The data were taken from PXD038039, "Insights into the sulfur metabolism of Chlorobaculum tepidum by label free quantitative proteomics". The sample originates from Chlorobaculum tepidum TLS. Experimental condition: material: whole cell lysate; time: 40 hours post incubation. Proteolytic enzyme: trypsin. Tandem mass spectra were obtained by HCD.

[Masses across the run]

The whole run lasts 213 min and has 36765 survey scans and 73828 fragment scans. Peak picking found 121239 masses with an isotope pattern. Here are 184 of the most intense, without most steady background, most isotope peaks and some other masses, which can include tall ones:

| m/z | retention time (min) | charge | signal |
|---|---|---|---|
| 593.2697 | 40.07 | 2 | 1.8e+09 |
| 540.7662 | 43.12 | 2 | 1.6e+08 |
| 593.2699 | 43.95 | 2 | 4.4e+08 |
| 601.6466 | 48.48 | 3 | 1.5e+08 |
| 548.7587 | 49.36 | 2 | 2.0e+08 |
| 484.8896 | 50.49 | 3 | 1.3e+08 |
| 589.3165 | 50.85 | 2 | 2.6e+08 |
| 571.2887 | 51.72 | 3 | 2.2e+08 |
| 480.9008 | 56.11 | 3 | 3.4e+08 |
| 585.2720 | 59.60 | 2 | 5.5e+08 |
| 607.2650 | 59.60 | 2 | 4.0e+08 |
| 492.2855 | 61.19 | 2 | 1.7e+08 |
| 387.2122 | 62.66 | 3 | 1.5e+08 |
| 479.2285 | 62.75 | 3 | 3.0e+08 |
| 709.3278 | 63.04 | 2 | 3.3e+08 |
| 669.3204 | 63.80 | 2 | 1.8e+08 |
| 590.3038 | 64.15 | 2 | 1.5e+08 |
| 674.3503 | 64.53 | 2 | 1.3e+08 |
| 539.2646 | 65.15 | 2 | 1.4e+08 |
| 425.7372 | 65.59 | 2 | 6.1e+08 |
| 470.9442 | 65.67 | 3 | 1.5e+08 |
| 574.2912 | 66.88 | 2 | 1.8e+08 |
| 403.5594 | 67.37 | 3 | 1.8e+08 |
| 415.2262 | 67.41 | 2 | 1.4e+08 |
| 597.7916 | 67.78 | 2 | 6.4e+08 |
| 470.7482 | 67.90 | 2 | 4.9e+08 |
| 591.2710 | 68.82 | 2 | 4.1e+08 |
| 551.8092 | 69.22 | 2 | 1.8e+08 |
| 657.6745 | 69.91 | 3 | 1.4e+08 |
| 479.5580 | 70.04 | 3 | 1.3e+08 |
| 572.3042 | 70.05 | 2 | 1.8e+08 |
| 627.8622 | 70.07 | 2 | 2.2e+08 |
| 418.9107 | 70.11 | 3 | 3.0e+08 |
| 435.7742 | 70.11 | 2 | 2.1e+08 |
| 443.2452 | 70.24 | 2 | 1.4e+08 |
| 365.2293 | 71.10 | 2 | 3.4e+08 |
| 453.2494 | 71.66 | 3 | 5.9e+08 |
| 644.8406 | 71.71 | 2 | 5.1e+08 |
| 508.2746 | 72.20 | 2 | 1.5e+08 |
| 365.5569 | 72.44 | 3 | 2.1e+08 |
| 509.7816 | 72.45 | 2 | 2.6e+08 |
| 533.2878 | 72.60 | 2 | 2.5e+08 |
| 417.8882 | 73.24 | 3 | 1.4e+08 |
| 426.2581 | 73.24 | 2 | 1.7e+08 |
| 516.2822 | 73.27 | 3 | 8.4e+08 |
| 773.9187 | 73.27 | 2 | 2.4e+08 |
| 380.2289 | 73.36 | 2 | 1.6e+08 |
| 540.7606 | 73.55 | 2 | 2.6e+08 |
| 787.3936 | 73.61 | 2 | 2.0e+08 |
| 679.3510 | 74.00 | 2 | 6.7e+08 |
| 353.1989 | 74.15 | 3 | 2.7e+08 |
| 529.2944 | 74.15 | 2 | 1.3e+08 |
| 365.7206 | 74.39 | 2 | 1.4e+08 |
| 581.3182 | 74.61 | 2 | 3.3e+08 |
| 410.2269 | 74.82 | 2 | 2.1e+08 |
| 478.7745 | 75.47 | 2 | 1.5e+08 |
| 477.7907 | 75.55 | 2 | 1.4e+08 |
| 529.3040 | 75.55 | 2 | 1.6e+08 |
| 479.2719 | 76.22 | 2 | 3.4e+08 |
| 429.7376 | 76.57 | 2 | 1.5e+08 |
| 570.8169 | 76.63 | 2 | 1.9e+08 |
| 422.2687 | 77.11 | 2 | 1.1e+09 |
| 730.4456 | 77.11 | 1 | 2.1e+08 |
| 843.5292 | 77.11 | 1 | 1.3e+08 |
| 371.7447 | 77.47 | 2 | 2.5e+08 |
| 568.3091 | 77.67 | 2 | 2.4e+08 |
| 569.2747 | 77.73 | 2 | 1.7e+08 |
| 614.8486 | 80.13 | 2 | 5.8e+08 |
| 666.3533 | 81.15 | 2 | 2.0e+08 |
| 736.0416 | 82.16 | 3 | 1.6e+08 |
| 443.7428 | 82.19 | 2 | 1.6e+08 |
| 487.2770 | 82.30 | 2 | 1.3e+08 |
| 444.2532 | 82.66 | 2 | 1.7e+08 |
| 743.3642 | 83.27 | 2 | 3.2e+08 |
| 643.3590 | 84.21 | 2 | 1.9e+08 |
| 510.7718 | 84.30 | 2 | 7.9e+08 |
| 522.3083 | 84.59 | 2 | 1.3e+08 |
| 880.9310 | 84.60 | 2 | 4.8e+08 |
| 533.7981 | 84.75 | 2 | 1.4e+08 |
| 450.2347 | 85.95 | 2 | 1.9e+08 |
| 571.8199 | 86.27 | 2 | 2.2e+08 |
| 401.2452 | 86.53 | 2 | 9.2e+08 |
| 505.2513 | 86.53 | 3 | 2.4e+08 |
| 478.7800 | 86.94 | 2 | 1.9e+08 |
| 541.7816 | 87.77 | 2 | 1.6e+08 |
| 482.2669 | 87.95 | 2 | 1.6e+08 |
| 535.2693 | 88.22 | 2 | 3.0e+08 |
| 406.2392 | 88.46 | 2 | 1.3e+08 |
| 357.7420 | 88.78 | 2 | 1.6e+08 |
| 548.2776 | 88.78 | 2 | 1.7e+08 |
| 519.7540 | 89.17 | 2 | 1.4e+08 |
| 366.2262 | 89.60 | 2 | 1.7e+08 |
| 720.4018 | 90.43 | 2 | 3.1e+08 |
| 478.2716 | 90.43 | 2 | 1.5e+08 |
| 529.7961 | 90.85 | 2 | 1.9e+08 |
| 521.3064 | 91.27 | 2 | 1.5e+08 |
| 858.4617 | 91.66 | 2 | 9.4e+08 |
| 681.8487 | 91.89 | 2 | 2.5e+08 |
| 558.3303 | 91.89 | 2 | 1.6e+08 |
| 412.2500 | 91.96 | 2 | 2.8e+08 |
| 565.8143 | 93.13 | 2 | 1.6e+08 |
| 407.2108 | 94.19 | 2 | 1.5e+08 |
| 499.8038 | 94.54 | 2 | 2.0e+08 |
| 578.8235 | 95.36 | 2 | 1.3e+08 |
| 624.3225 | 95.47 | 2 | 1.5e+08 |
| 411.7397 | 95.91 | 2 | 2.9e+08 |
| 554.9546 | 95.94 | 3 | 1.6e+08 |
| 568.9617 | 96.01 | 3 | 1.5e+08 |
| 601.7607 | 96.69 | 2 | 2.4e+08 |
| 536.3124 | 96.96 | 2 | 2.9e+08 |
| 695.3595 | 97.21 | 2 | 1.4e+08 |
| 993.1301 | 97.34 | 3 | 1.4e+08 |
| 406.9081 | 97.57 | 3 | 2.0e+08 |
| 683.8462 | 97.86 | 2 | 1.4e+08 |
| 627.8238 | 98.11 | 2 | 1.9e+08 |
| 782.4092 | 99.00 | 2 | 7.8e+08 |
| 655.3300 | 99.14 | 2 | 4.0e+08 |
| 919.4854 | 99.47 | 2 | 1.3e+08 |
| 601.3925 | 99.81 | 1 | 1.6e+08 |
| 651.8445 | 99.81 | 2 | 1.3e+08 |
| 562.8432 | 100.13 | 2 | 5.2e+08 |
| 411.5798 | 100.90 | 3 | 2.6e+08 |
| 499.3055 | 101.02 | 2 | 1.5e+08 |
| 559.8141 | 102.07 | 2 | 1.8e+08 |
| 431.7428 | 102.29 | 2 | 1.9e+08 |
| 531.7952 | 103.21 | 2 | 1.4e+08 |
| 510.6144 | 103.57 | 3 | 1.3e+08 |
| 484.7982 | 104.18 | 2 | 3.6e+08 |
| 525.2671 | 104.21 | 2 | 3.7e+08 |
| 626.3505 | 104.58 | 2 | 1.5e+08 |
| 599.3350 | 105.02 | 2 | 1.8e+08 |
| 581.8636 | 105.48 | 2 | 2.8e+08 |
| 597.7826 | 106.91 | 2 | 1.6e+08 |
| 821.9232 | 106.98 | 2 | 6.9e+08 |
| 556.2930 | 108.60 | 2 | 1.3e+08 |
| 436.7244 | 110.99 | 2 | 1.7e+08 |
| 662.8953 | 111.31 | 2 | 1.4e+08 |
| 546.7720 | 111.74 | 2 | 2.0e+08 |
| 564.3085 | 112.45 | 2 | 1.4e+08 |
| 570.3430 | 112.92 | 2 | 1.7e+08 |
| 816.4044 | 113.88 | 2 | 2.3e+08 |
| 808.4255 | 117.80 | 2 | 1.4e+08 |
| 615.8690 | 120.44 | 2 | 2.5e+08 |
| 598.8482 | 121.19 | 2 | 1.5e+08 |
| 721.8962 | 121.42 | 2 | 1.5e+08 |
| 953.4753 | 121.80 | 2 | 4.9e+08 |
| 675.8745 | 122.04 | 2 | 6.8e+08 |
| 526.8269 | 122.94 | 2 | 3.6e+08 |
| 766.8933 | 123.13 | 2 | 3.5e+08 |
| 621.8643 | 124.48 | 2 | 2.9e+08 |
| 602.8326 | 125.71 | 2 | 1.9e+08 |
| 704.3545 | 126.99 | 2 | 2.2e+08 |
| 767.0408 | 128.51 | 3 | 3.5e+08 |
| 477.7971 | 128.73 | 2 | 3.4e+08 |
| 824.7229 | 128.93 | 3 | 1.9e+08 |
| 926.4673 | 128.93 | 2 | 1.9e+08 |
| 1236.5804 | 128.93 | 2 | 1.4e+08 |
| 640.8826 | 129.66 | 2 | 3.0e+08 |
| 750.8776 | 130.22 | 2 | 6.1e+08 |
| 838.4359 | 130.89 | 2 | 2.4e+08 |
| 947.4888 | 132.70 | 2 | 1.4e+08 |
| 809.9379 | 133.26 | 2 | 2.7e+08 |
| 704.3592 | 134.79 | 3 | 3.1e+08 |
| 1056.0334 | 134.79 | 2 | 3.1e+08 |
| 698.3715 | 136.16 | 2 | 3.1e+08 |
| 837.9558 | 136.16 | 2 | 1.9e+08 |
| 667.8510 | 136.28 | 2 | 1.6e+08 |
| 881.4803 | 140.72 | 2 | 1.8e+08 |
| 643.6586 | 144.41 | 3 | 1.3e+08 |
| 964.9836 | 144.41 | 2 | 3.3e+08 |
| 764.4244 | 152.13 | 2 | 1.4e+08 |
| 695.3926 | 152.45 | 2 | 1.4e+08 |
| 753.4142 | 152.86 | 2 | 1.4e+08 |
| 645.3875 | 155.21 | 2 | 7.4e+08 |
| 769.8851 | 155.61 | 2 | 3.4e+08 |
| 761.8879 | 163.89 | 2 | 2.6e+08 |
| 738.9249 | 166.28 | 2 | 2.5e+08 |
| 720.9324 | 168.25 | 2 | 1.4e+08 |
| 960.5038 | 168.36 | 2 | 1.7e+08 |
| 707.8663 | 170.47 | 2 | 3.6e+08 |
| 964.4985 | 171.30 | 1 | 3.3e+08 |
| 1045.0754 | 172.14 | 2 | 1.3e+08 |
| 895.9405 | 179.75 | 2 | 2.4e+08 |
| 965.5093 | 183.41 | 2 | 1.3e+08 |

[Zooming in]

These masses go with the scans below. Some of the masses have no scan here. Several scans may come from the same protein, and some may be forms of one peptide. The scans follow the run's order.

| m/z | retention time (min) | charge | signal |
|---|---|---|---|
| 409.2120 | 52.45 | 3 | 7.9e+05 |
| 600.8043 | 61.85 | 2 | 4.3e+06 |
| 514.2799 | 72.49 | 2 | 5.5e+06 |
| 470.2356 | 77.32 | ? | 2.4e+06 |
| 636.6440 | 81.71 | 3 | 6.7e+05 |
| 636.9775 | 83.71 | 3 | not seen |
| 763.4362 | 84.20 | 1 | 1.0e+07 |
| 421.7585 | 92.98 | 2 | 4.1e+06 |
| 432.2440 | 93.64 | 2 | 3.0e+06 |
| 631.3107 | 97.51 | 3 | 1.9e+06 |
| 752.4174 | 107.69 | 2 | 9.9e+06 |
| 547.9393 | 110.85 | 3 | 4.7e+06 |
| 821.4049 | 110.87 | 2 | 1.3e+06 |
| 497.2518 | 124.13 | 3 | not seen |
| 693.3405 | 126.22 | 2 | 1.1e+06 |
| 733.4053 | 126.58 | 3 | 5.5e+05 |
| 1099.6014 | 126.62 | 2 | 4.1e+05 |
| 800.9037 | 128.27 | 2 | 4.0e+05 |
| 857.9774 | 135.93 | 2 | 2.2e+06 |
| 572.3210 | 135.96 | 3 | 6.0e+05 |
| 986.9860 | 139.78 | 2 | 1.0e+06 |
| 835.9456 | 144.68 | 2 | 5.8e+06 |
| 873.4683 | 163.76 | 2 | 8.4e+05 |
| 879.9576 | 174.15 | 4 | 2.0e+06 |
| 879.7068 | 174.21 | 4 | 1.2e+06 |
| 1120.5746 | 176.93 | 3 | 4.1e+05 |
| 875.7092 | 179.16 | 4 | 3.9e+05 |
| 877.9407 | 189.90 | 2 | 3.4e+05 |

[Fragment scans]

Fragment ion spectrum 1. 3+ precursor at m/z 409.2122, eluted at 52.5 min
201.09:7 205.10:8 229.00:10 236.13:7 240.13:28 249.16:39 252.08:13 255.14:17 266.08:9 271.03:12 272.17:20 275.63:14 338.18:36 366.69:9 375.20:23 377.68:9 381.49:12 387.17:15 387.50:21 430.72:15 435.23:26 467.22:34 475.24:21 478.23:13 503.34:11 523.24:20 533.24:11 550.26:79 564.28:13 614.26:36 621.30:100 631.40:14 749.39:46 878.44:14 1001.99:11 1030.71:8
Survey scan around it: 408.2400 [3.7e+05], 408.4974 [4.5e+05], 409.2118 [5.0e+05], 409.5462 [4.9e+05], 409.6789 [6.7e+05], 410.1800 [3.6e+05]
Matched peaks: 272.17 = y(2) +PR; 435.23 = y(3) +Y; 564.28 = y(4) +E; 621.30 = y(5) +G; 749.39 = y(6) +K; 375.20 = y(6)^2; 878.44 = y(7) +E; 475.24 = y(8)^2 +A; 255.14 = y(2)-NH3; 366.69 = y(6)-NH3^2; 430.72 = y(7)-H2O^2; 249.16 = a(2); 201.09 = internal AE; 478.23 = internal KGEY
Best candidate: YLAEKGEYPR - 99%

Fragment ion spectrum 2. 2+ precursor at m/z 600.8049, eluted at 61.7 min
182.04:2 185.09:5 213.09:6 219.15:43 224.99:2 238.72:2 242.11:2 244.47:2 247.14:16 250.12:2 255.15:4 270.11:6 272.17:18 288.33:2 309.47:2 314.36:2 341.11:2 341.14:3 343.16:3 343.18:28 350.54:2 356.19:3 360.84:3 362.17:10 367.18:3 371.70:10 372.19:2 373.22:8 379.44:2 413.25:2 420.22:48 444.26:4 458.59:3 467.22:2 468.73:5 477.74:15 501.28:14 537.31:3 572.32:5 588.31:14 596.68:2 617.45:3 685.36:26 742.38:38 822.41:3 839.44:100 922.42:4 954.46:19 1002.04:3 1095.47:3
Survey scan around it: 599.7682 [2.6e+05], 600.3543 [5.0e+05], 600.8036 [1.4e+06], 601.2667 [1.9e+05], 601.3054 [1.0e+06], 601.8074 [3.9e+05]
Matched peaks: 373.22 = y(3) +PTR; 444.26 = y(4) +A; 501.28 = y(5) +G; 588.31 = y(6) +S; 685.36 = y(7) +P; 343.18 = y(7)^2; 742.38 = y(8) +G; 371.70 = y(8)^2; 839.44 = y(9) +P; 420.22 = y(9)^2; 954.46 = y(10) +D; 477.74 = y(10)^2; 247.14 = b(2) +FV; 362.17 = b(3) +D; 356.19 = y(3)-NH3; 822.41 = y(9)-NH3; 468.73 = y(10)-H2O^2; 219.15 = a(2); 185.09 = internal PS; 213.09 = internal DP; 242.11 = internal GPS; 270.11 = internal DPG; 467.22 = internal PGPSGA
Best candidate: FVDPGPSGAPTR - 95%

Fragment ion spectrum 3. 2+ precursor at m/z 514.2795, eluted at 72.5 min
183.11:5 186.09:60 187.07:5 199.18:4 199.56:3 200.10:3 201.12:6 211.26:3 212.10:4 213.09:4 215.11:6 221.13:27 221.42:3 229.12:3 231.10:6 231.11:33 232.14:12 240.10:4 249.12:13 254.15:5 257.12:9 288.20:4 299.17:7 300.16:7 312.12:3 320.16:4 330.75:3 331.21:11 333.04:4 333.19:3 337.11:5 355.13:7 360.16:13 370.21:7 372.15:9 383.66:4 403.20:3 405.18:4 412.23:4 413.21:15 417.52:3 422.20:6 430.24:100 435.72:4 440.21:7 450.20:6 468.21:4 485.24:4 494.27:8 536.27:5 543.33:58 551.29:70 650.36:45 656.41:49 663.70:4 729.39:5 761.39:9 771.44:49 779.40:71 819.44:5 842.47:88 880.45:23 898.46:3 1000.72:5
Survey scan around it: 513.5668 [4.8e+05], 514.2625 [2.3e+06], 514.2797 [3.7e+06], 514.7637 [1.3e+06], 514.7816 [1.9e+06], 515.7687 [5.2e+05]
Matched peaks: 232.14 = y(2) +GR; 333.19 = y(3) +T; 430.24 = y(4) +P; 543.33 = y(5) +L; 656.41 = y(6) +I; 771.44 = y(7) +D; 842.47 = y(8) +A; 186.09 = b(2) +GQ; 257.12 = b(3) +A; 372.15 = b(4) +D; 485.24 = b(5) +I; 215.11 = y(2)-NH3; 412.23 = y(4)-H2O; 413.21 = y(4)-NH3; 240.10 = b(3)-NH3; 355.13 = b(4)-NH3; 468.21 = b(5)-NH3; 187.07 = internal AD; 200.10 = internal QA; 201.12 = internal DI-CO; 229.12 = internal DI; 300.16 = internal ADI
Best candidate: GQADILPTGR - 99%
Further peaks fit a co-eluting peptide: FTEVGYVGR/2 at m/z 514.26, with 249.12 = b(2); 331.21 = y(3); 494.27 = y(4); 551.29 = y(5); 650.36 = y(6); 779.40 = y(7); 880.45 = y(8)

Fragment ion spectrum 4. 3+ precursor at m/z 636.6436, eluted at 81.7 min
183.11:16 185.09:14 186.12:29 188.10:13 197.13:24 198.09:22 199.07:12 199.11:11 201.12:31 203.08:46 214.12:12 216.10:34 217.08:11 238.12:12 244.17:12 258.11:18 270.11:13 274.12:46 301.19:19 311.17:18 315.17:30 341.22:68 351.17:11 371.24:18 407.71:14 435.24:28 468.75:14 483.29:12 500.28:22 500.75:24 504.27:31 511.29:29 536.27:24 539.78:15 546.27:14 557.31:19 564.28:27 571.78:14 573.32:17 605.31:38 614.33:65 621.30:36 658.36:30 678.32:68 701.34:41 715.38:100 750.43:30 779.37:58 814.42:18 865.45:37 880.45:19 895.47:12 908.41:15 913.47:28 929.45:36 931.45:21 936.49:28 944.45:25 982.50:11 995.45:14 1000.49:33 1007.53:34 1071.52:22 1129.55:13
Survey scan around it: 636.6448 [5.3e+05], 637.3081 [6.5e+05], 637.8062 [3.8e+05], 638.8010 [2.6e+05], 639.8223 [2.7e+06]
Matched peaks: 435.24 = y(3) +M[Oxidation]IR; 564.28 = y(4) +E; 621.30 = y(5) +G; 678.32 = y(6) +G; 779.37 = y(7) +T; 908.41 = y(8) +E; 995.45 = y(9) +S; 186.12 = b(2) +KG; 315.17 = b(3) +E; 511.29 = b(5) +PV; 658.36 = b(6) +F; 715.38 = b(7) +G; 913.47 = b(9) +PT; 1129.55 = b(11) +SE; 371.24 = y(3)-CH4SO; 500.28 = y(4)-CH4SO; 546.27 = y(4)-H2O; 557.31 = y(5)-CH4SO; 614.33 = y(6)-CH4SO; 931.45 = y(9)-CH4SO; 895.47 = b(9)-H2O; 982.50 = b(10)-H2O; 483.29 = a(5); 198.09 = internal TGG-H2O; 216.10 = internal TGG
Best candidate: KGEPVFGPTSETGGEM[Oxidation]IR - 99%
Further peaks fit a co-eluting peptide: MAAADLHELM[Oxidation]R/2 at m/z 637.30, with 203.08 = b(2); 274.12 = b(3); 701.34 = y(5); 814.42 = y(6); 929.45 = y(7); 1000.49 = y(8); 1071.52 = y(9)

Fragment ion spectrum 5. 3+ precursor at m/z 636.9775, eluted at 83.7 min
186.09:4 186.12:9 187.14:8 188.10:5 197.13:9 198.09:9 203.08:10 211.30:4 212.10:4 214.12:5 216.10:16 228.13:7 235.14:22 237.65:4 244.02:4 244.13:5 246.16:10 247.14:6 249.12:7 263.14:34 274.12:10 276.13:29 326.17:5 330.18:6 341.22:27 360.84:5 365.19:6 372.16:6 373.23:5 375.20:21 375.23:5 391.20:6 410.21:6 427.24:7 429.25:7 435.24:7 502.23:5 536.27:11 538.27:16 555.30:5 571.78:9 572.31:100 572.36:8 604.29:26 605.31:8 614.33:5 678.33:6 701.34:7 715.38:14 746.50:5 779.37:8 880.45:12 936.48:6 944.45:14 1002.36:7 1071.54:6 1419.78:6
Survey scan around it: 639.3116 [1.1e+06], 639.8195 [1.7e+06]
Matched peaks: 435.24 = y(3) +M[Oxidation]IR; 678.33 = y(6) +GGE; 779.37 = y(7) +T; 186.12 = b(2) +KG; 715.38 = b(7); 614.33 = y(6)-CH4SO; 247.14 = b(5)-H2O^2
Best candidate: KGEPVFGPTSETGGEM[Oxidation]IR selected as M+1 - 75%

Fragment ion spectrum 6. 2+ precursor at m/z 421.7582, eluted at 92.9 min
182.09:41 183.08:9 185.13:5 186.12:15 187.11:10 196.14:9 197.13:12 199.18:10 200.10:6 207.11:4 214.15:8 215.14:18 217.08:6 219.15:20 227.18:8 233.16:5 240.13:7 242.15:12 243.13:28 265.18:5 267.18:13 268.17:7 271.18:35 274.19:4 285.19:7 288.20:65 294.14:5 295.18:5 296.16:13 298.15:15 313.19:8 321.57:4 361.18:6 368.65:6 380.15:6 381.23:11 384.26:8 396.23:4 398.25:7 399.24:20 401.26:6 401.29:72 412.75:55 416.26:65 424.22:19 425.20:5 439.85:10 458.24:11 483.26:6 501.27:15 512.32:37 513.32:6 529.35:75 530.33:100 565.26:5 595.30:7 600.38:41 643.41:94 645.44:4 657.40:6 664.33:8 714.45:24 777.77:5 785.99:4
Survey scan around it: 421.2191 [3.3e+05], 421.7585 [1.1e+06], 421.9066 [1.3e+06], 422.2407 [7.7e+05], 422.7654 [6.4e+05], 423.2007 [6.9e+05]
Matched peaks: 288.20 = y(2) +LR; 401.29 = y(3) +I; 530.33 = y(4) +E; 643.41 = y(5) +L; 714.45 = y(6) +A; 200.10 = b(2) +QA; 313.19 = b(3) +L; 271.18 = y(2)-NH3; 384.26 = y(3)-NH3; 512.32 = y(4)-H2O; 182.09 = b(2)-H2O; 183.08 = b(2)-NH3; 295.18 = b(3)-H2O; 296.16 = b(3)-NH3; 424.22 = b(4)-H2O; 425.20 = b(4)-NH3; 285.19 = a(3); 412.75 = parent-H2O^2; 185.13 = internal AL; 199.18 = internal IL-CO; 215.14 = internal LE-CO; 227.18 = internal IL; 243.13 = internal LE
Best candidate: QALEILR - 99%

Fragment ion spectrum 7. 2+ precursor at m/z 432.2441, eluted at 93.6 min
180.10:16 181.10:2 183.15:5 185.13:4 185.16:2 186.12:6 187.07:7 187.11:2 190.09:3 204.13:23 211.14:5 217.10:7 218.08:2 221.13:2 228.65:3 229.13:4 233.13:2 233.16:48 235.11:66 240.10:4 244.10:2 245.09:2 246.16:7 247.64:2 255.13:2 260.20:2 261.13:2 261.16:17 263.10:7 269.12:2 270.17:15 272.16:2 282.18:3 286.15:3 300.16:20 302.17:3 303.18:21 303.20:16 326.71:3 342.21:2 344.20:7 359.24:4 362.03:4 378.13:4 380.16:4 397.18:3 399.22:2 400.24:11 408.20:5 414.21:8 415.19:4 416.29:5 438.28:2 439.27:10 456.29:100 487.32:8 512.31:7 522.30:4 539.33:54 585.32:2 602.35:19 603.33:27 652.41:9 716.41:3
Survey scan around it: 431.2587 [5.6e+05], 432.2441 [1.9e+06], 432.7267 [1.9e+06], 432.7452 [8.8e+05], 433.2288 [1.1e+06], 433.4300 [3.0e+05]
Matched peaks: 246.16 = y(2) +AR; 359.24 = y(3) +L; 456.29 = y(4) +P; 228.65 = y(4)^2; 603.33 = y(5) +M[Oxidation]; 302.17 = y(5)^2; 716.41 = y(6) +L; 261.16 = b(2) +FL; 408.20 = b(3) +M[Oxidation]; 229.13 = y(2)-NH3; 342.21 = y(3)-NH3; 438.28 = y(4)-H2O; 439.27 = y(4)-NH3; 539.33 = y(5)-CH4SO; 270.17 = y(5)-CH4SO^2; 652.41 = y(6)-CH4SO; 344.20 = b(3)-CH4SO; 233.16 = a(2); 400.24 = parent-CH4SO^2; 282.18 = internal PLA
Best candidate: FLM[Oxidation]PLAR - 99%
Further peaks fit a co-eluting peptide: DFDALVGK/2 at m/z 432.73, with 204.13 = y(2); 263.10 = b(2); 303.20 = y(3); 378.13 = b(3); 416.29 = y(4); 487.32 = y(5); 602.35 = y(6)

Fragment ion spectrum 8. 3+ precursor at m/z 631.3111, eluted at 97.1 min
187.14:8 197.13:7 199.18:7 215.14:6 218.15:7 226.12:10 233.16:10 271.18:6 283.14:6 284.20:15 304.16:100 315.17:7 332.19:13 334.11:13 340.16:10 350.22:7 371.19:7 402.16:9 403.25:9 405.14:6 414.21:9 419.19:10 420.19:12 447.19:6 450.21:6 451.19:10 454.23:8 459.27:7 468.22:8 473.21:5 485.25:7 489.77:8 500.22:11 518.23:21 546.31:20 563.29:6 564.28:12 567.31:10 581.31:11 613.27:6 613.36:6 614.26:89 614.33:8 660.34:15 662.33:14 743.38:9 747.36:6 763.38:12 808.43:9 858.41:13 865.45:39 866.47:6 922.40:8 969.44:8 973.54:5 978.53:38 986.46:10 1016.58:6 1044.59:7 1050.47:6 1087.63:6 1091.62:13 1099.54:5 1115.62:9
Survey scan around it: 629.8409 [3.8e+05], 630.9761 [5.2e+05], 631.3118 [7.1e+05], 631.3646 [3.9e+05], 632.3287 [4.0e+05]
Matched peaks: 459.27 = y(4); 660.34 = y(6) +NS; 922.40 = y(8) +DM[Oxidation]; 1050.47 = y(9) +Q; 340.16 = b(4); 468.22 = b(5) +Q; 581.31 = b(6) +I; 743.38 = y(7)-CH4SO; 858.41 = y(8)-CH4SO; 986.46 = y(9)-CH4SO; 450.21 = b(5)-H2O; 451.19 = b(5)-NH3; 563.29 = b(6)-H2O; 564.28 = b(6)-NH3
Best candidate: QGGPQIFIQDM[Oxidation]NSGQVR selected as M+1 - 90%

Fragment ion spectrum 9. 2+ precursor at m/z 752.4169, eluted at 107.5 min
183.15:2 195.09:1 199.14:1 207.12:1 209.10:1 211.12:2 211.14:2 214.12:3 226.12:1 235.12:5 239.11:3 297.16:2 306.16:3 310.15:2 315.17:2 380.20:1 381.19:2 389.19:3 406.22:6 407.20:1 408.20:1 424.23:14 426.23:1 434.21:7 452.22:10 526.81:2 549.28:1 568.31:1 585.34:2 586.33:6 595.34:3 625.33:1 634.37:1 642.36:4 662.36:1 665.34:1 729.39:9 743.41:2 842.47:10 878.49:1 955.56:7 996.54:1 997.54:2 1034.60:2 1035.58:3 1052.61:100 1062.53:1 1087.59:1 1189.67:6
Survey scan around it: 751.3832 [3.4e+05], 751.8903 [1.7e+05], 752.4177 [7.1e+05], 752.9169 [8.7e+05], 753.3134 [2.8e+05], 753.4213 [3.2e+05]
Matched peaks: 1189.67 = y(10); 595.34 = y(10)^2; 214.12 = b(3) +AAA; 315.17 = b(4) +T; 586.33 = y(10)-H2O^2; 297.16 = b(4)-H2O; 743.41 = parent-H2O^2
Best candidate: AAATGNKKIMLTER - 60%

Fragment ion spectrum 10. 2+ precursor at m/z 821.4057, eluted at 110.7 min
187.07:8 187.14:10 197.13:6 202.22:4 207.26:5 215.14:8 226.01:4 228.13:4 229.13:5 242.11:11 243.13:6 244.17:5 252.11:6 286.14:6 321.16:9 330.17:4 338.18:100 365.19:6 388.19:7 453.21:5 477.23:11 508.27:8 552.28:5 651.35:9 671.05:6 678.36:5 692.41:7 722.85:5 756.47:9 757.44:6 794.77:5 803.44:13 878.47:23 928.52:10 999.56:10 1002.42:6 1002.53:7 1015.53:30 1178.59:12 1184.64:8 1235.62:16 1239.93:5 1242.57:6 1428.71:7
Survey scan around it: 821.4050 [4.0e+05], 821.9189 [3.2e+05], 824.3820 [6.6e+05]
Matched peaks: 338.18 = y(2) +YR; 453.21 = y(3) +D; 552.28 = y(4) +V; 651.35 = y(5) +V; 878.47 = y(7) +NL; 1015.53 = y(8) +H; 508.27 = y(8)^2; 1178.59 = y(9) +Y; 1235.62 = y(10) +G; 321.16 = y(2)-NH3; 242.11 = b(3)-H2O; 228.13 = internal NL; 252.11 = internal HN; 365.19 = internal HNL; 477.23 = internal VVDY
Best candidate: GTTFGYHNLVVDYR - 99%
Further peaks fit a co-eluting peptide: TLDEGQAGDNAGLLLR/2 at m/z 821.92, with 215.14 = b(2); 330.17 = b(3); 756.47 = y(7); 928.52 = y(9); 999.56 = y(10); 1184.64 = y(12); 1242.57 = b(13); 1428.71 = y(14)

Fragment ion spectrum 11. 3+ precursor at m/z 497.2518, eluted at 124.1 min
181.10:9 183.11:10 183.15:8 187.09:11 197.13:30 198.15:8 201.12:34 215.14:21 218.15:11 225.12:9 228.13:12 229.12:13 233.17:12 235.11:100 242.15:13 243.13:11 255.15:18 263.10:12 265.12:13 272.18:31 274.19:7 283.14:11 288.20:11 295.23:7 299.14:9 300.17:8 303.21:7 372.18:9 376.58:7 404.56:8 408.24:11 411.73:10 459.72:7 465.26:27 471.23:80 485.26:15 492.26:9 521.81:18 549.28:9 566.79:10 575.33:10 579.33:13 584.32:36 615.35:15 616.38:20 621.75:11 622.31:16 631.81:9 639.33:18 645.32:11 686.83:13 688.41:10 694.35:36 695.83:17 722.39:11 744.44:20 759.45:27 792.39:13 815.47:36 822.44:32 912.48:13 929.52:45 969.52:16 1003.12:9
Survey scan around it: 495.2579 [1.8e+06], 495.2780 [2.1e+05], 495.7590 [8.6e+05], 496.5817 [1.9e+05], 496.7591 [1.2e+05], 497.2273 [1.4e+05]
Matched peaks: 218.15 = y(2) +AK; 631.81 = y(12)^2; 695.83 = y(14)^2 +AG; 228.13 = b(3) +VAG; 201.12 = y(2)-NH3; 686.83 = y(14)-H2O^2
Best candidate: VAGMPLVEAAM[Oxidation]EGAK - 50%; VAGM[Oxidation]PLVEAAMEGAK - 5%
Further peaks fit a co-eluting peptide: DFWLNAQEAIKR/3 at m/z 497.60, with 263.10 = b(2); 303.21 = y(2); 616.38 = y(5); 744.44 = y(6); 815.47 = y(7); 929.52 = y(8)

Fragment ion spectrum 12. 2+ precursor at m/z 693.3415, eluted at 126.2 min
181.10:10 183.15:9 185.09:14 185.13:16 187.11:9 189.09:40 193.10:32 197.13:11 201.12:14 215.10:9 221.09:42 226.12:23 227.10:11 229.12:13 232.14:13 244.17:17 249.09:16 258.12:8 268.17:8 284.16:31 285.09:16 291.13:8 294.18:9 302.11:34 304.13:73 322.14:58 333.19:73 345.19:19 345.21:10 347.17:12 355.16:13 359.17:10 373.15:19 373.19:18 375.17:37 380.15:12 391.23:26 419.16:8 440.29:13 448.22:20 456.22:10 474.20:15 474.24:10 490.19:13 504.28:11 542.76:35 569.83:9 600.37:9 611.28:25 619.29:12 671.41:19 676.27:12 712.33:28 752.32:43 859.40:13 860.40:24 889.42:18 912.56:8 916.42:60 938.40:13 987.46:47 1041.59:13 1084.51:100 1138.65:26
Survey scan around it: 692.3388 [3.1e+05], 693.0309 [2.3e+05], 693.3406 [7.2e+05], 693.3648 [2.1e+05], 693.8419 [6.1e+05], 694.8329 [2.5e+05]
Matched peaks: 333.19 = y(2) +WK; 448.22 = y(3) +D; 611.28 = y(4) +Y; 712.33 = y(5) +T; 859.40 = y(6) +F; 916.42 = y(7) +G; 987.46 = y(8) +A; 1084.51 = y(9) +P; 542.76 = y(9)^2; 189.09 = b(2) +TS; 284.16 = b(3)-H2O; 226.12 = internal PAG; 373.19 = internal PAGF; 380.15 = internal TYD; 474.24 = internal PAGFT
Best candidate: TSLPAGFTYDWK - 99%

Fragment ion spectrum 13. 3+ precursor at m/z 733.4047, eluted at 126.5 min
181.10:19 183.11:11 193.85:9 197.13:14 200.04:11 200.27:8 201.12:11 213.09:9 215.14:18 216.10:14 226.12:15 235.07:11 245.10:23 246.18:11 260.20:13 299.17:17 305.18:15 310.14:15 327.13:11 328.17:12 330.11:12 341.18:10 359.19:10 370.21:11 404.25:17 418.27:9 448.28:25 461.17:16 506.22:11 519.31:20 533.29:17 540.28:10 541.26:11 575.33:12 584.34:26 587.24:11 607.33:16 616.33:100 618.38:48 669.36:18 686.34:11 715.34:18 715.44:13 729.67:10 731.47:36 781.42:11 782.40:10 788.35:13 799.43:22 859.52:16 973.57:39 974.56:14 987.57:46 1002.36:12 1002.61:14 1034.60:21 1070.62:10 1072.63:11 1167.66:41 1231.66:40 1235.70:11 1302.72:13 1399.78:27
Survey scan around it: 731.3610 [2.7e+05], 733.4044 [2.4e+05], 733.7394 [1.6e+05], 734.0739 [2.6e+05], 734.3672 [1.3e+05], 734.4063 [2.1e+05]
Matched peaks: 260.20 = y(2) +IK; 448.28 = y(4) +ST; 618.38 = y(6) +GI; 731.47 = y(7) +I; 859.52 = y(8) +Q; 973.57 = y(9) +N; 1072.63 = y(10) +V; 1302.72 = y(12) +TE; 1399.78 = y(13) +P; 299.17 = b(3) +VAQ; 370.21 = b(4) +A; 686.34 = b(7) +TSQ; 799.43 = b(8) +L; 540.28 = b(6)-H2O; 541.26 = b(6)-NH3; 781.42 = b(8)-H2O; 782.40 = b(8)-NH3; 359.19 = internal GIST
Best candidate: VAQATSQLPTEVNQIGISTIK - 99%

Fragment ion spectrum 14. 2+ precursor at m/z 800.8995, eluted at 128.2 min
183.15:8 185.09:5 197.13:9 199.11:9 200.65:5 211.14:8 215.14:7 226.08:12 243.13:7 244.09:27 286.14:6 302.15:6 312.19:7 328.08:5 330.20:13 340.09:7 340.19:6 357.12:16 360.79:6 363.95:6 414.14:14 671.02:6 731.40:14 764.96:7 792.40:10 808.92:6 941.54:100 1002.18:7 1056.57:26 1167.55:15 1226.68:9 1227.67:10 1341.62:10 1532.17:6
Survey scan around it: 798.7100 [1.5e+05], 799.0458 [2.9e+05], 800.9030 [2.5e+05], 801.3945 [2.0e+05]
Matched peaks: 731.40 = y(7); 941.54 = y(9) +PL; 1056.57 = y(10) +D; 1226.68 = y(12) +GI; 244.09 = b(2) +EN; 226.08 = b(2)-H2O; 357.12 = b(3)-H2O; 414.14 = b(4)-H2O; 183.15 = internal PL-CO; 197.13 = internal LT-H2O; 211.14 = internal PL; 215.14 = internal LT; 286.14 = internal GID; 302.15 = internal MGI; 312.19 = internal PLT; 1227.67 = y(12) 13C
Best candidate: ENMGIDPLTGGEVLR - 90%

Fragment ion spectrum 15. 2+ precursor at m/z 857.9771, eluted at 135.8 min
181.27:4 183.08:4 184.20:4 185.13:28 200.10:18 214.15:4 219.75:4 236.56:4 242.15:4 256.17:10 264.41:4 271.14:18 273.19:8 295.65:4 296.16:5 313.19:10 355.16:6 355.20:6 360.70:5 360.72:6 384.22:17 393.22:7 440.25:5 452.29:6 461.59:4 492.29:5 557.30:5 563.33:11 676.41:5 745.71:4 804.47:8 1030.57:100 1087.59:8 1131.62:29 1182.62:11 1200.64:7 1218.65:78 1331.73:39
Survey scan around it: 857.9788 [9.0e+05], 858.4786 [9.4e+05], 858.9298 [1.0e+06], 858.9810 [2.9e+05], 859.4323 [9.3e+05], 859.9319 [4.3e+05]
Matched peaks: 393.22 = y(3) +FAR; 492.29 = y(4) +V; 563.33 = y(5) +A; 676.41 = y(6) +I; 804.47 = y(7) +Q; 1030.57 = y(9) +PE; 1131.62 = y(10) +T; 1218.65 = y(11) +S; 1331.73 = y(12) +L; 185.13 = b(2) +IA; 256.17 = b(3) +A; 384.22 = b(4) +Q; 557.30 = y(10)-H2O^2; 1200.64 = y(11)-H2O; 200.10 = internal AQ; 214.15 = internal QL-CO; 242.15 = internal QL; 271.14 = internal AAQ; 313.19 = internal AQL; 355.16 = internal PEQ
Best candidate: IAAQLSTPEQIAVFAR - 99%

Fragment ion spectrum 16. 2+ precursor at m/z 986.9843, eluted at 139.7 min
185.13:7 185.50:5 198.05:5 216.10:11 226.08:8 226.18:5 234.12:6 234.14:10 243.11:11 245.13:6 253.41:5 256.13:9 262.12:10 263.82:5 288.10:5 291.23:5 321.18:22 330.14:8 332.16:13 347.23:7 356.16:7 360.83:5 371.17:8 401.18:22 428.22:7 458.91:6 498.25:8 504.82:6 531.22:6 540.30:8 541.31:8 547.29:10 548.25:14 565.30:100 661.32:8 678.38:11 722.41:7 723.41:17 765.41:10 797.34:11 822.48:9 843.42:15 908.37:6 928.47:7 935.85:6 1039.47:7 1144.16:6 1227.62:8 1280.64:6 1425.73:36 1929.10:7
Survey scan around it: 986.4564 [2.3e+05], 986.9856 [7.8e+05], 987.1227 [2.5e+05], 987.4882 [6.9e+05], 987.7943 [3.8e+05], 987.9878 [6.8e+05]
Matched peaks: 234.14 = y(2) +SK; 321.18 = y(3) +S; 565.30 = y(5) +PF; 678.38 = y(6) +I; 765.41 = y(7) +S; 928.47 = y(8) +Y; 1227.62 = y(11) +GIE; 1425.73 = y(13) +PT; 401.18 = b(4); 548.25 = b(5) +F; 547.29 = y(5)-H2O; 531.22 = b(5)-NH3; 216.10 = internal SQ; 234.12 = internal NF-CO; 243.11 = internal QN; 245.13 = internal FP; 256.13 = internal PTG; 262.12 = internal NF; 330.14 = internal SQN; 332.16 = internal PFS; 498.25 = internal PTGIE; 661.32 = internal PTGIEY
Best candidate: ASQNFPTGIEYSIPFSSK - 99%

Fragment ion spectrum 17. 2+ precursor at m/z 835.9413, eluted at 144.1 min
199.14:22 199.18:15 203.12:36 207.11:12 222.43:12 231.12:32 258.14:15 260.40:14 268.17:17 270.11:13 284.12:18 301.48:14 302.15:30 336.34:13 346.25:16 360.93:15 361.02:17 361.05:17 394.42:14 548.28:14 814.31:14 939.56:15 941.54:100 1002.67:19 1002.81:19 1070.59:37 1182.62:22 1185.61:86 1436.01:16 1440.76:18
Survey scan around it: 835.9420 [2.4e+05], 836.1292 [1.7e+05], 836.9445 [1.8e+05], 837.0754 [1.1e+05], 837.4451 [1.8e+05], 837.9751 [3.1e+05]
Matched peaks: 941.54 = y(8); 1070.59 = y(9) +E; 1185.61 = y(10) +D; 1440.76 = y(13) +AAL; 231.12 = b(2) +MV; 302.15 = b(3) +A; 203.12 = a(2)
Best candidate: MVAALDEPLESNLLR - 90%

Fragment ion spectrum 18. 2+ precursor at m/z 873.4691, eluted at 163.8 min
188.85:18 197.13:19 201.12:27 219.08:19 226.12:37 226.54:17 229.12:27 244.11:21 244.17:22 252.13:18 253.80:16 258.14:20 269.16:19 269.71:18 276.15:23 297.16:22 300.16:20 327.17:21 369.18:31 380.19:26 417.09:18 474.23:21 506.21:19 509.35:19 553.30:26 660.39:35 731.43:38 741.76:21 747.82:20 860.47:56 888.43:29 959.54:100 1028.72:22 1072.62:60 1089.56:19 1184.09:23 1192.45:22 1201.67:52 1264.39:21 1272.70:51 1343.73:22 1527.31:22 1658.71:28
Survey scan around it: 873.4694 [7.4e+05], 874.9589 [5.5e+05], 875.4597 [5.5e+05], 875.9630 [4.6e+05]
Matched peaks: 276.15 = y(2) +EK; 660.39 = y(6); 731.43 = y(7) +A; 860.47 = y(8) +E; 959.54 = y(9) +V; 1072.62 = y(10) +I; 1201.67 = y(11) +E; 1272.70 = y(12) +A; 1343.73 = y(13) +A; 474.23 = b(5); 258.14 = y(2)-H2O; 201.12 = internal VE-CO; 226.12 = internal GPA; 229.12 = internal VE; 297.16 = internal GPAA; 300.16 = internal VEA; 327.17 = internal TGPA; 369.18 = internal PAAE
Best candidate: FTGPAAEIVEAGTLLEK - 99%

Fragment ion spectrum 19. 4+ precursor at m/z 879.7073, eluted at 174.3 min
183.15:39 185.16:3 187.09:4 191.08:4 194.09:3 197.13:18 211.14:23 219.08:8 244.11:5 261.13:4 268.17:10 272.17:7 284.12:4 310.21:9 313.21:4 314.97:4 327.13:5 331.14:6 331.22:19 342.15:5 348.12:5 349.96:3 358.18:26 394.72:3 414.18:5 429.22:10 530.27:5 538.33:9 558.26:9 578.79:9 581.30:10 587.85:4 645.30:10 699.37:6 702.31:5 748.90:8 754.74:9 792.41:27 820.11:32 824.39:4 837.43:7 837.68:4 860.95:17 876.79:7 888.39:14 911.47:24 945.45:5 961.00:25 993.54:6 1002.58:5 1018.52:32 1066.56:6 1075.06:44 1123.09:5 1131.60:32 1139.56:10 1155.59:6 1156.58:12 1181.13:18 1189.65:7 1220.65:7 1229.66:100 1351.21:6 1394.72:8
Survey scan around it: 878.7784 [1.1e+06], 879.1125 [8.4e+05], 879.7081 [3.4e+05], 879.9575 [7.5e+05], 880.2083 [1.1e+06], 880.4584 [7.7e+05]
Matched peaks: 331.22 = y(2) +RR; 530.27 = y(12)^2; 1156.58 = y(13) +P; 578.79 = y(13)^2; 699.37 = y(15)^2 +QL; 748.90 = y(16)^2 +V; 792.41 = y(17)^2 +S; 860.95 = y(18)^2 +H; 911.47 = y(19)^2 +T; 961.00 = y(20)^2 +V; 1018.52 = y(21)^2 +D; 1075.06 = y(22)^2 +L; 1131.60 = y(23)^2 +I; 754.74 = y(23)^3; 1181.13 = y(24)^2 +V; 1229.66 = y(25)^2 +P; 820.11 = y(25)^3; 1351.21 = y(27)^2 +GW; 1394.72 = y(28)^2 +S; 268.17 = b(3) +GLP; 313.21 = y(2)-H2O; 429.22 = y(3)-NH3; 1139.56 = y(13)-NH3; 1123.09 = y(23)-NH3^2; 183.15 = internal LP-CO; 191.08 = internal M[Oxidation]A-CO; 197.13 = internal PV; 211.14 = internal LP; 219.08 = internal M[Oxidation]A; 244.11 = internal GW; 261.13 = internal IM[Oxidation]; 310.21 = internal PVI; 331.14 = internal SGW; 348.12 = internal M[Oxidation]AE; 358.18 = internal PIM[Oxidation]; 538.33 = internal PVILD; 558.26 = internal PIM[Oxidation]AE
Best candidate: GLPIM[Oxidation]AESGWPVILDVTHSVQLPGAGAGVSGGDRR - 99%

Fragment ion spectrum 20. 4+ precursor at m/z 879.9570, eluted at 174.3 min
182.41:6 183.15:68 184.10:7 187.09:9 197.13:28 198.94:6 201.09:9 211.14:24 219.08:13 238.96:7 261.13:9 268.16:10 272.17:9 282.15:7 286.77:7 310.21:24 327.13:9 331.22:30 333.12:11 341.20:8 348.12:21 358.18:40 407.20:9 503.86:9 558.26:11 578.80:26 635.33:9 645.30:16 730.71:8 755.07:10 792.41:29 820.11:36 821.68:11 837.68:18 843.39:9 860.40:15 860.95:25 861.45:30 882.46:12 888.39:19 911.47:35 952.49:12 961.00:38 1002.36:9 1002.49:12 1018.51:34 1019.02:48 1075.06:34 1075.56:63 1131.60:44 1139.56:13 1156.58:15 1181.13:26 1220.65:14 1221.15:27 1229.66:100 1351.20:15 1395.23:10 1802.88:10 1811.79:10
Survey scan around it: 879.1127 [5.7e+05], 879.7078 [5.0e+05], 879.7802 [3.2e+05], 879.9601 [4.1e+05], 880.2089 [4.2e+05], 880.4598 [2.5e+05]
Matched peaks: 331.22 = y(2) +RR; 1156.58 = y(13); 578.80 = y(13)^2; 635.33 = y(14)^2 +L; 792.41 = y(17)^2 +SVQ; 860.95 = y(18)^2 +H; 911.47 = y(19)^2 +T; 961.00 = y(20)^2 +V; 1018.51 = y(21)^2 +D; 1075.06 = y(22)^2 +L; 1131.60 = y(23)^2 +I; 1181.13 = y(24)^2 +V; 1229.66 = y(25)^2 +P; 820.11 = y(25)^3; 1351.20 = y(27)^2 +GW; 268.16 = b(3) +GLP; 1139.56 = y(13)-NH3; 952.49 = y(20)-NH3^2; 1221.15 = y(25)-NH3^2; 183.15 = internal LP-CO; 197.13 = internal PV; 201.09 = internal AE; 211.14 = internal LP; 219.08 = internal M[Oxidation]A; 261.13 = internal IM[Oxidation]; 310.21 = internal PVI; 348.12 = internal M[Oxidation]AE; 358.18 = internal PIM[Oxidation]; 558.26 = internal PIM[Oxidation]AE; 861.45 = y(18)^2 13C; 1019.02 = y(21)^2 13C; 1075.56 = y(22)^2 13C
Best candidate: GLPIM[Oxidation]AESGWPVILDVTHSVQLPGAGAGVSGGDRR selected as M+1 - 85%; GLPIMAESGW[Oxidation]PVILDVTHSVQLPGAGAGVSGGDRR selected as M+1 - 5%

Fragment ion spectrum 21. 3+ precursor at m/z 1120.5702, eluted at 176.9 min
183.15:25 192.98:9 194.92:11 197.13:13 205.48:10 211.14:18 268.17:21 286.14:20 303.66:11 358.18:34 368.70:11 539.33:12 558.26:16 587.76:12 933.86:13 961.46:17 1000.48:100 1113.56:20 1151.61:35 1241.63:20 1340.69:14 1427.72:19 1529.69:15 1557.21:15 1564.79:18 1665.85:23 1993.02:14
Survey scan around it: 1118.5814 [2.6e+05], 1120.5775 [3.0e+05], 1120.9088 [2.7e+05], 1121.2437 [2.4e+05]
Compared with scan 19, this peptide measures about 156.11 Da lighter. Recurring here: scan 19's b(3). Moved by the same mass, divided by the ion's charge: scan 19's y(13) to 1000.48 (y(12) here), y(25)^2 to 1151.61 (y(24)^2 here).
Matched peaks: 1000.48 = y(12); 1113.56 = y(13) +L; 1241.63 = y(14) +Q; 1340.69 = y(15) +V; 1427.72 = y(16) +S; 1564.79 = y(17) +H; 1993.02 = y(21); 1151.61 = y(24)^2 +PVI; 268.17 = b(3) +GLP; 183.15 = internal LP-CO; 197.13 = internal PV; 211.14 = internal LP; 358.18 = internal PIM[Oxidation]; 558.26 = internal PIM[Oxidation]AE
Best candidate: GLPIM[Oxidation]AESGWPVILDVTHSVQLPGAGAGVSGGDR - 90%

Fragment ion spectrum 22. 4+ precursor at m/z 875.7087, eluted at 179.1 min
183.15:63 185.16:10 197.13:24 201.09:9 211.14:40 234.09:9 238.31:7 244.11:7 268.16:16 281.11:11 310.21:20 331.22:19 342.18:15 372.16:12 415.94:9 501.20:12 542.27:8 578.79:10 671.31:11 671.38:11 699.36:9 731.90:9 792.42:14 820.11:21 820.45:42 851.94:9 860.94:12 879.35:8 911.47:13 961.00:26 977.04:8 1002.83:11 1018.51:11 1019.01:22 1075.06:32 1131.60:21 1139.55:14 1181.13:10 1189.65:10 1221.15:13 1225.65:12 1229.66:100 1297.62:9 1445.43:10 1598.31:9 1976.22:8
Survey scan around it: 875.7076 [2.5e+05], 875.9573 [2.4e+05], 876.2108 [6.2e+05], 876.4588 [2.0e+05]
Against scan 19, this peptide measures about 15.99 Da lighter. Shared peaks include scan 19's y(19)^2, y(20)^2, y(21)^2, y(22)^2, y(23)^2, y(24)^2, y(25)^2 and y(25)^3.
Matched peaks: 331.22 = y(2) +RR; 578.79 = y(13)^2; 699.36 = y(15)^2 +QL; 792.42 = y(17)^2 +SV; 860.94 = y(18)^2 +H; 911.47 = y(19)^2 +T; 961.00 = y(20)^2 +V; 1018.51 = y(21)^2 +D; 1075.06 = y(22)^2 +L; 1131.60 = y(23)^2 +I; 1181.13 = y(24)^2 +V; 1229.66 = y(25)^2 +P; 820.11 = y(25)^3; 268.16 = b(3) +GLP; 1139.55 = b(11); 1221.15 = b(23)^2; 851.94 = y(18)-H2O^2; 183.15 = internal LP-CO; 197.13 = internal PV; 201.09 = internal AE; 211.14 = internal LP; 244.11 = internal GW; 310.21 = internal PVI; 342.18 = internal PIM; 542.27 = internal PIMAE; 820.45 = y(25)^3 13C; 1019.01 = y(21)^2 13C
Best candidate: GLPIMAESGWPVILDVTHSVQLPGAGAGVSGGDRR - 90%

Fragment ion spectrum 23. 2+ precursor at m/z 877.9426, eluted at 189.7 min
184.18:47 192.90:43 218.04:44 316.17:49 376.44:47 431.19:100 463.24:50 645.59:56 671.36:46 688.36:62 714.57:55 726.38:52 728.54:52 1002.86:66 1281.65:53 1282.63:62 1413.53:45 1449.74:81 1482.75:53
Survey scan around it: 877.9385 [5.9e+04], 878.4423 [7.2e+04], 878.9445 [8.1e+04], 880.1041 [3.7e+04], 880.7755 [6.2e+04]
Matched peaks: 688.36 = y(6); 1281.65 = y(11); 1449.74 = y(13) +PA
Best candidate: ASFPAFDAFLEALAER - 60%

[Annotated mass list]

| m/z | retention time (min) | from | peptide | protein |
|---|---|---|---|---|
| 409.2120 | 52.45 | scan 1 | YLAEKGEYPR | CobN protein, putative (Q8KFA9) |
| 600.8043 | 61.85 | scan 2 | FVDPGPSGAPTR | CobN protein, putative (Q8KFA9) |
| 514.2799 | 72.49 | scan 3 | GQADILPTGR | CobN protein, putative (Q8KFA9) |
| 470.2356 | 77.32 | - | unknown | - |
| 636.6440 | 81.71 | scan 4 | KGEPVFGPTSETGGEM[Oxidation]IR | CobN protein, putative (Q8KFA9) |
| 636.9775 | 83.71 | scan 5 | KGEPVFGPTSETGGEM[Oxidation]IR selected as M+1 (uncertain) | CobN protein, putative (Q8KFA9), if the peptide is right |
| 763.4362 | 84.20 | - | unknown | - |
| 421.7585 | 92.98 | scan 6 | QALEILR | kdsA |
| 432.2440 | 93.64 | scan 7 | FLM[Oxidation]PLAR | kdsA |
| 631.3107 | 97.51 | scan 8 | QGGPQIFIQDM[Oxidation]NSGQVR selected as M+1 | CT0636 |
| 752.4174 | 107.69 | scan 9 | AAATGNKKIMLTER (uncertain) | kdsA, if the peptide is right |
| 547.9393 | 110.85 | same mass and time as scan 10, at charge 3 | GTTFGYHNLVVDYR | kdsA |
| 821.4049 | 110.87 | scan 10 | GTTFGYHNLVVDYR | kdsA |
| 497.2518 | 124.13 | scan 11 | VAGMPLVEAAM[Oxidation]EGAK (uncertain) | Multidrug resistance protein, AcrB/AcrD family (Q8KCX0), if the peptide is right |
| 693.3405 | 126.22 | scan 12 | TSLPAGFTYDWK | Multidrug resistance protein, AcrB/AcrD family (Q8KCX0) |
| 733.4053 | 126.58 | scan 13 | VAQATSQLPTEVNQIGISTIK | Multidrug resistance protein, AcrB/AcrD family (Q8KCX0) |
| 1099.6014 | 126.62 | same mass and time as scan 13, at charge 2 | VAQATSQLPTEVNQIGISTIK | Multidrug resistance protein, AcrB/AcrD family (Q8KCX0) |
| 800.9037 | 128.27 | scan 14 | ENMGIDPLTGGEVLR | CobN protein, putative (Q8KFA9) |
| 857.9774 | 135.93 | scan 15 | IAAQLSTPEQIAVFAR | CobN protein, putative (Q8KFA9) |
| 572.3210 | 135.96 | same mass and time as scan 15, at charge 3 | IAAQLSTPEQIAVFAR | CobN protein, putative (Q8KFA9) |
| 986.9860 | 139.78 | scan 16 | ASQNFPTGIEYSIPFSSK | Multidrug resistance protein, AcrB/AcrD family (Q8KCX0) |
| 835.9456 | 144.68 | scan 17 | MVAALDEPLESNLLR | CobN protein, putative (Q8KFA9) |
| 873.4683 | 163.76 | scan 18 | FTGPAAEIVEAGTLLEK | Multidrug resistance protein, AcrB/AcrD family (Q8KCX0) |
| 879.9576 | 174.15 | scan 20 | GLPIM[Oxidation]AESGWPVILDVTHSVQLPGAGAGVSGGDRR selected as M+1 (site uncertain) | kdsA |
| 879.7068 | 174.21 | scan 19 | GLPIM[Oxidation]AESGWPVILDVTHSVQLPGAGAGVSGGDRR | kdsA |
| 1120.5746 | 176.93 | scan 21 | GLPIM[Oxidation]AESGWPVILDVTHSVQLPGAGAGVSGGDR | kdsA |
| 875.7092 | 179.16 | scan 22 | GLPIMAESGWPVILDVTHSVQLPGAGAGVSGGDRR | kdsA |
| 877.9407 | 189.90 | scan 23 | ASFPAFDAFLEALAER (uncertain) | CobN protein, putative (Q8KFA9), if the peptide is right |

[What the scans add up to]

- Scans 1, 2, 3, 4, 14, 15 and 17: 7 peptides of CobN protein, putative (CT0418, Q8KFA9). These scans cover residues 39-54, 335-349, 749-766, 837-858, 888-897 and 979-993 of its 1259 residues. Scans 5 and 23 may belong here too.
- Scans 6, 7, 10, 19, 20, 21 and 22: 5 peptides of 3-deoxy-8-phosphooctulonate synthase (kdsA, Q8KG80). These scans cover residues 74-80 and 167-222 of its 280 residues. Scan 9 may belong here too.
- Scans 12, 13, 16 and 18: 4 peptides of Multidrug resistance protein, AcrB/AcrD family (CT1287, Q8KCX0). These scans cover residues 111-131, 311-328, 852-863 and 1038-1054 of its 1063 residues. Scan 11 may belong here too.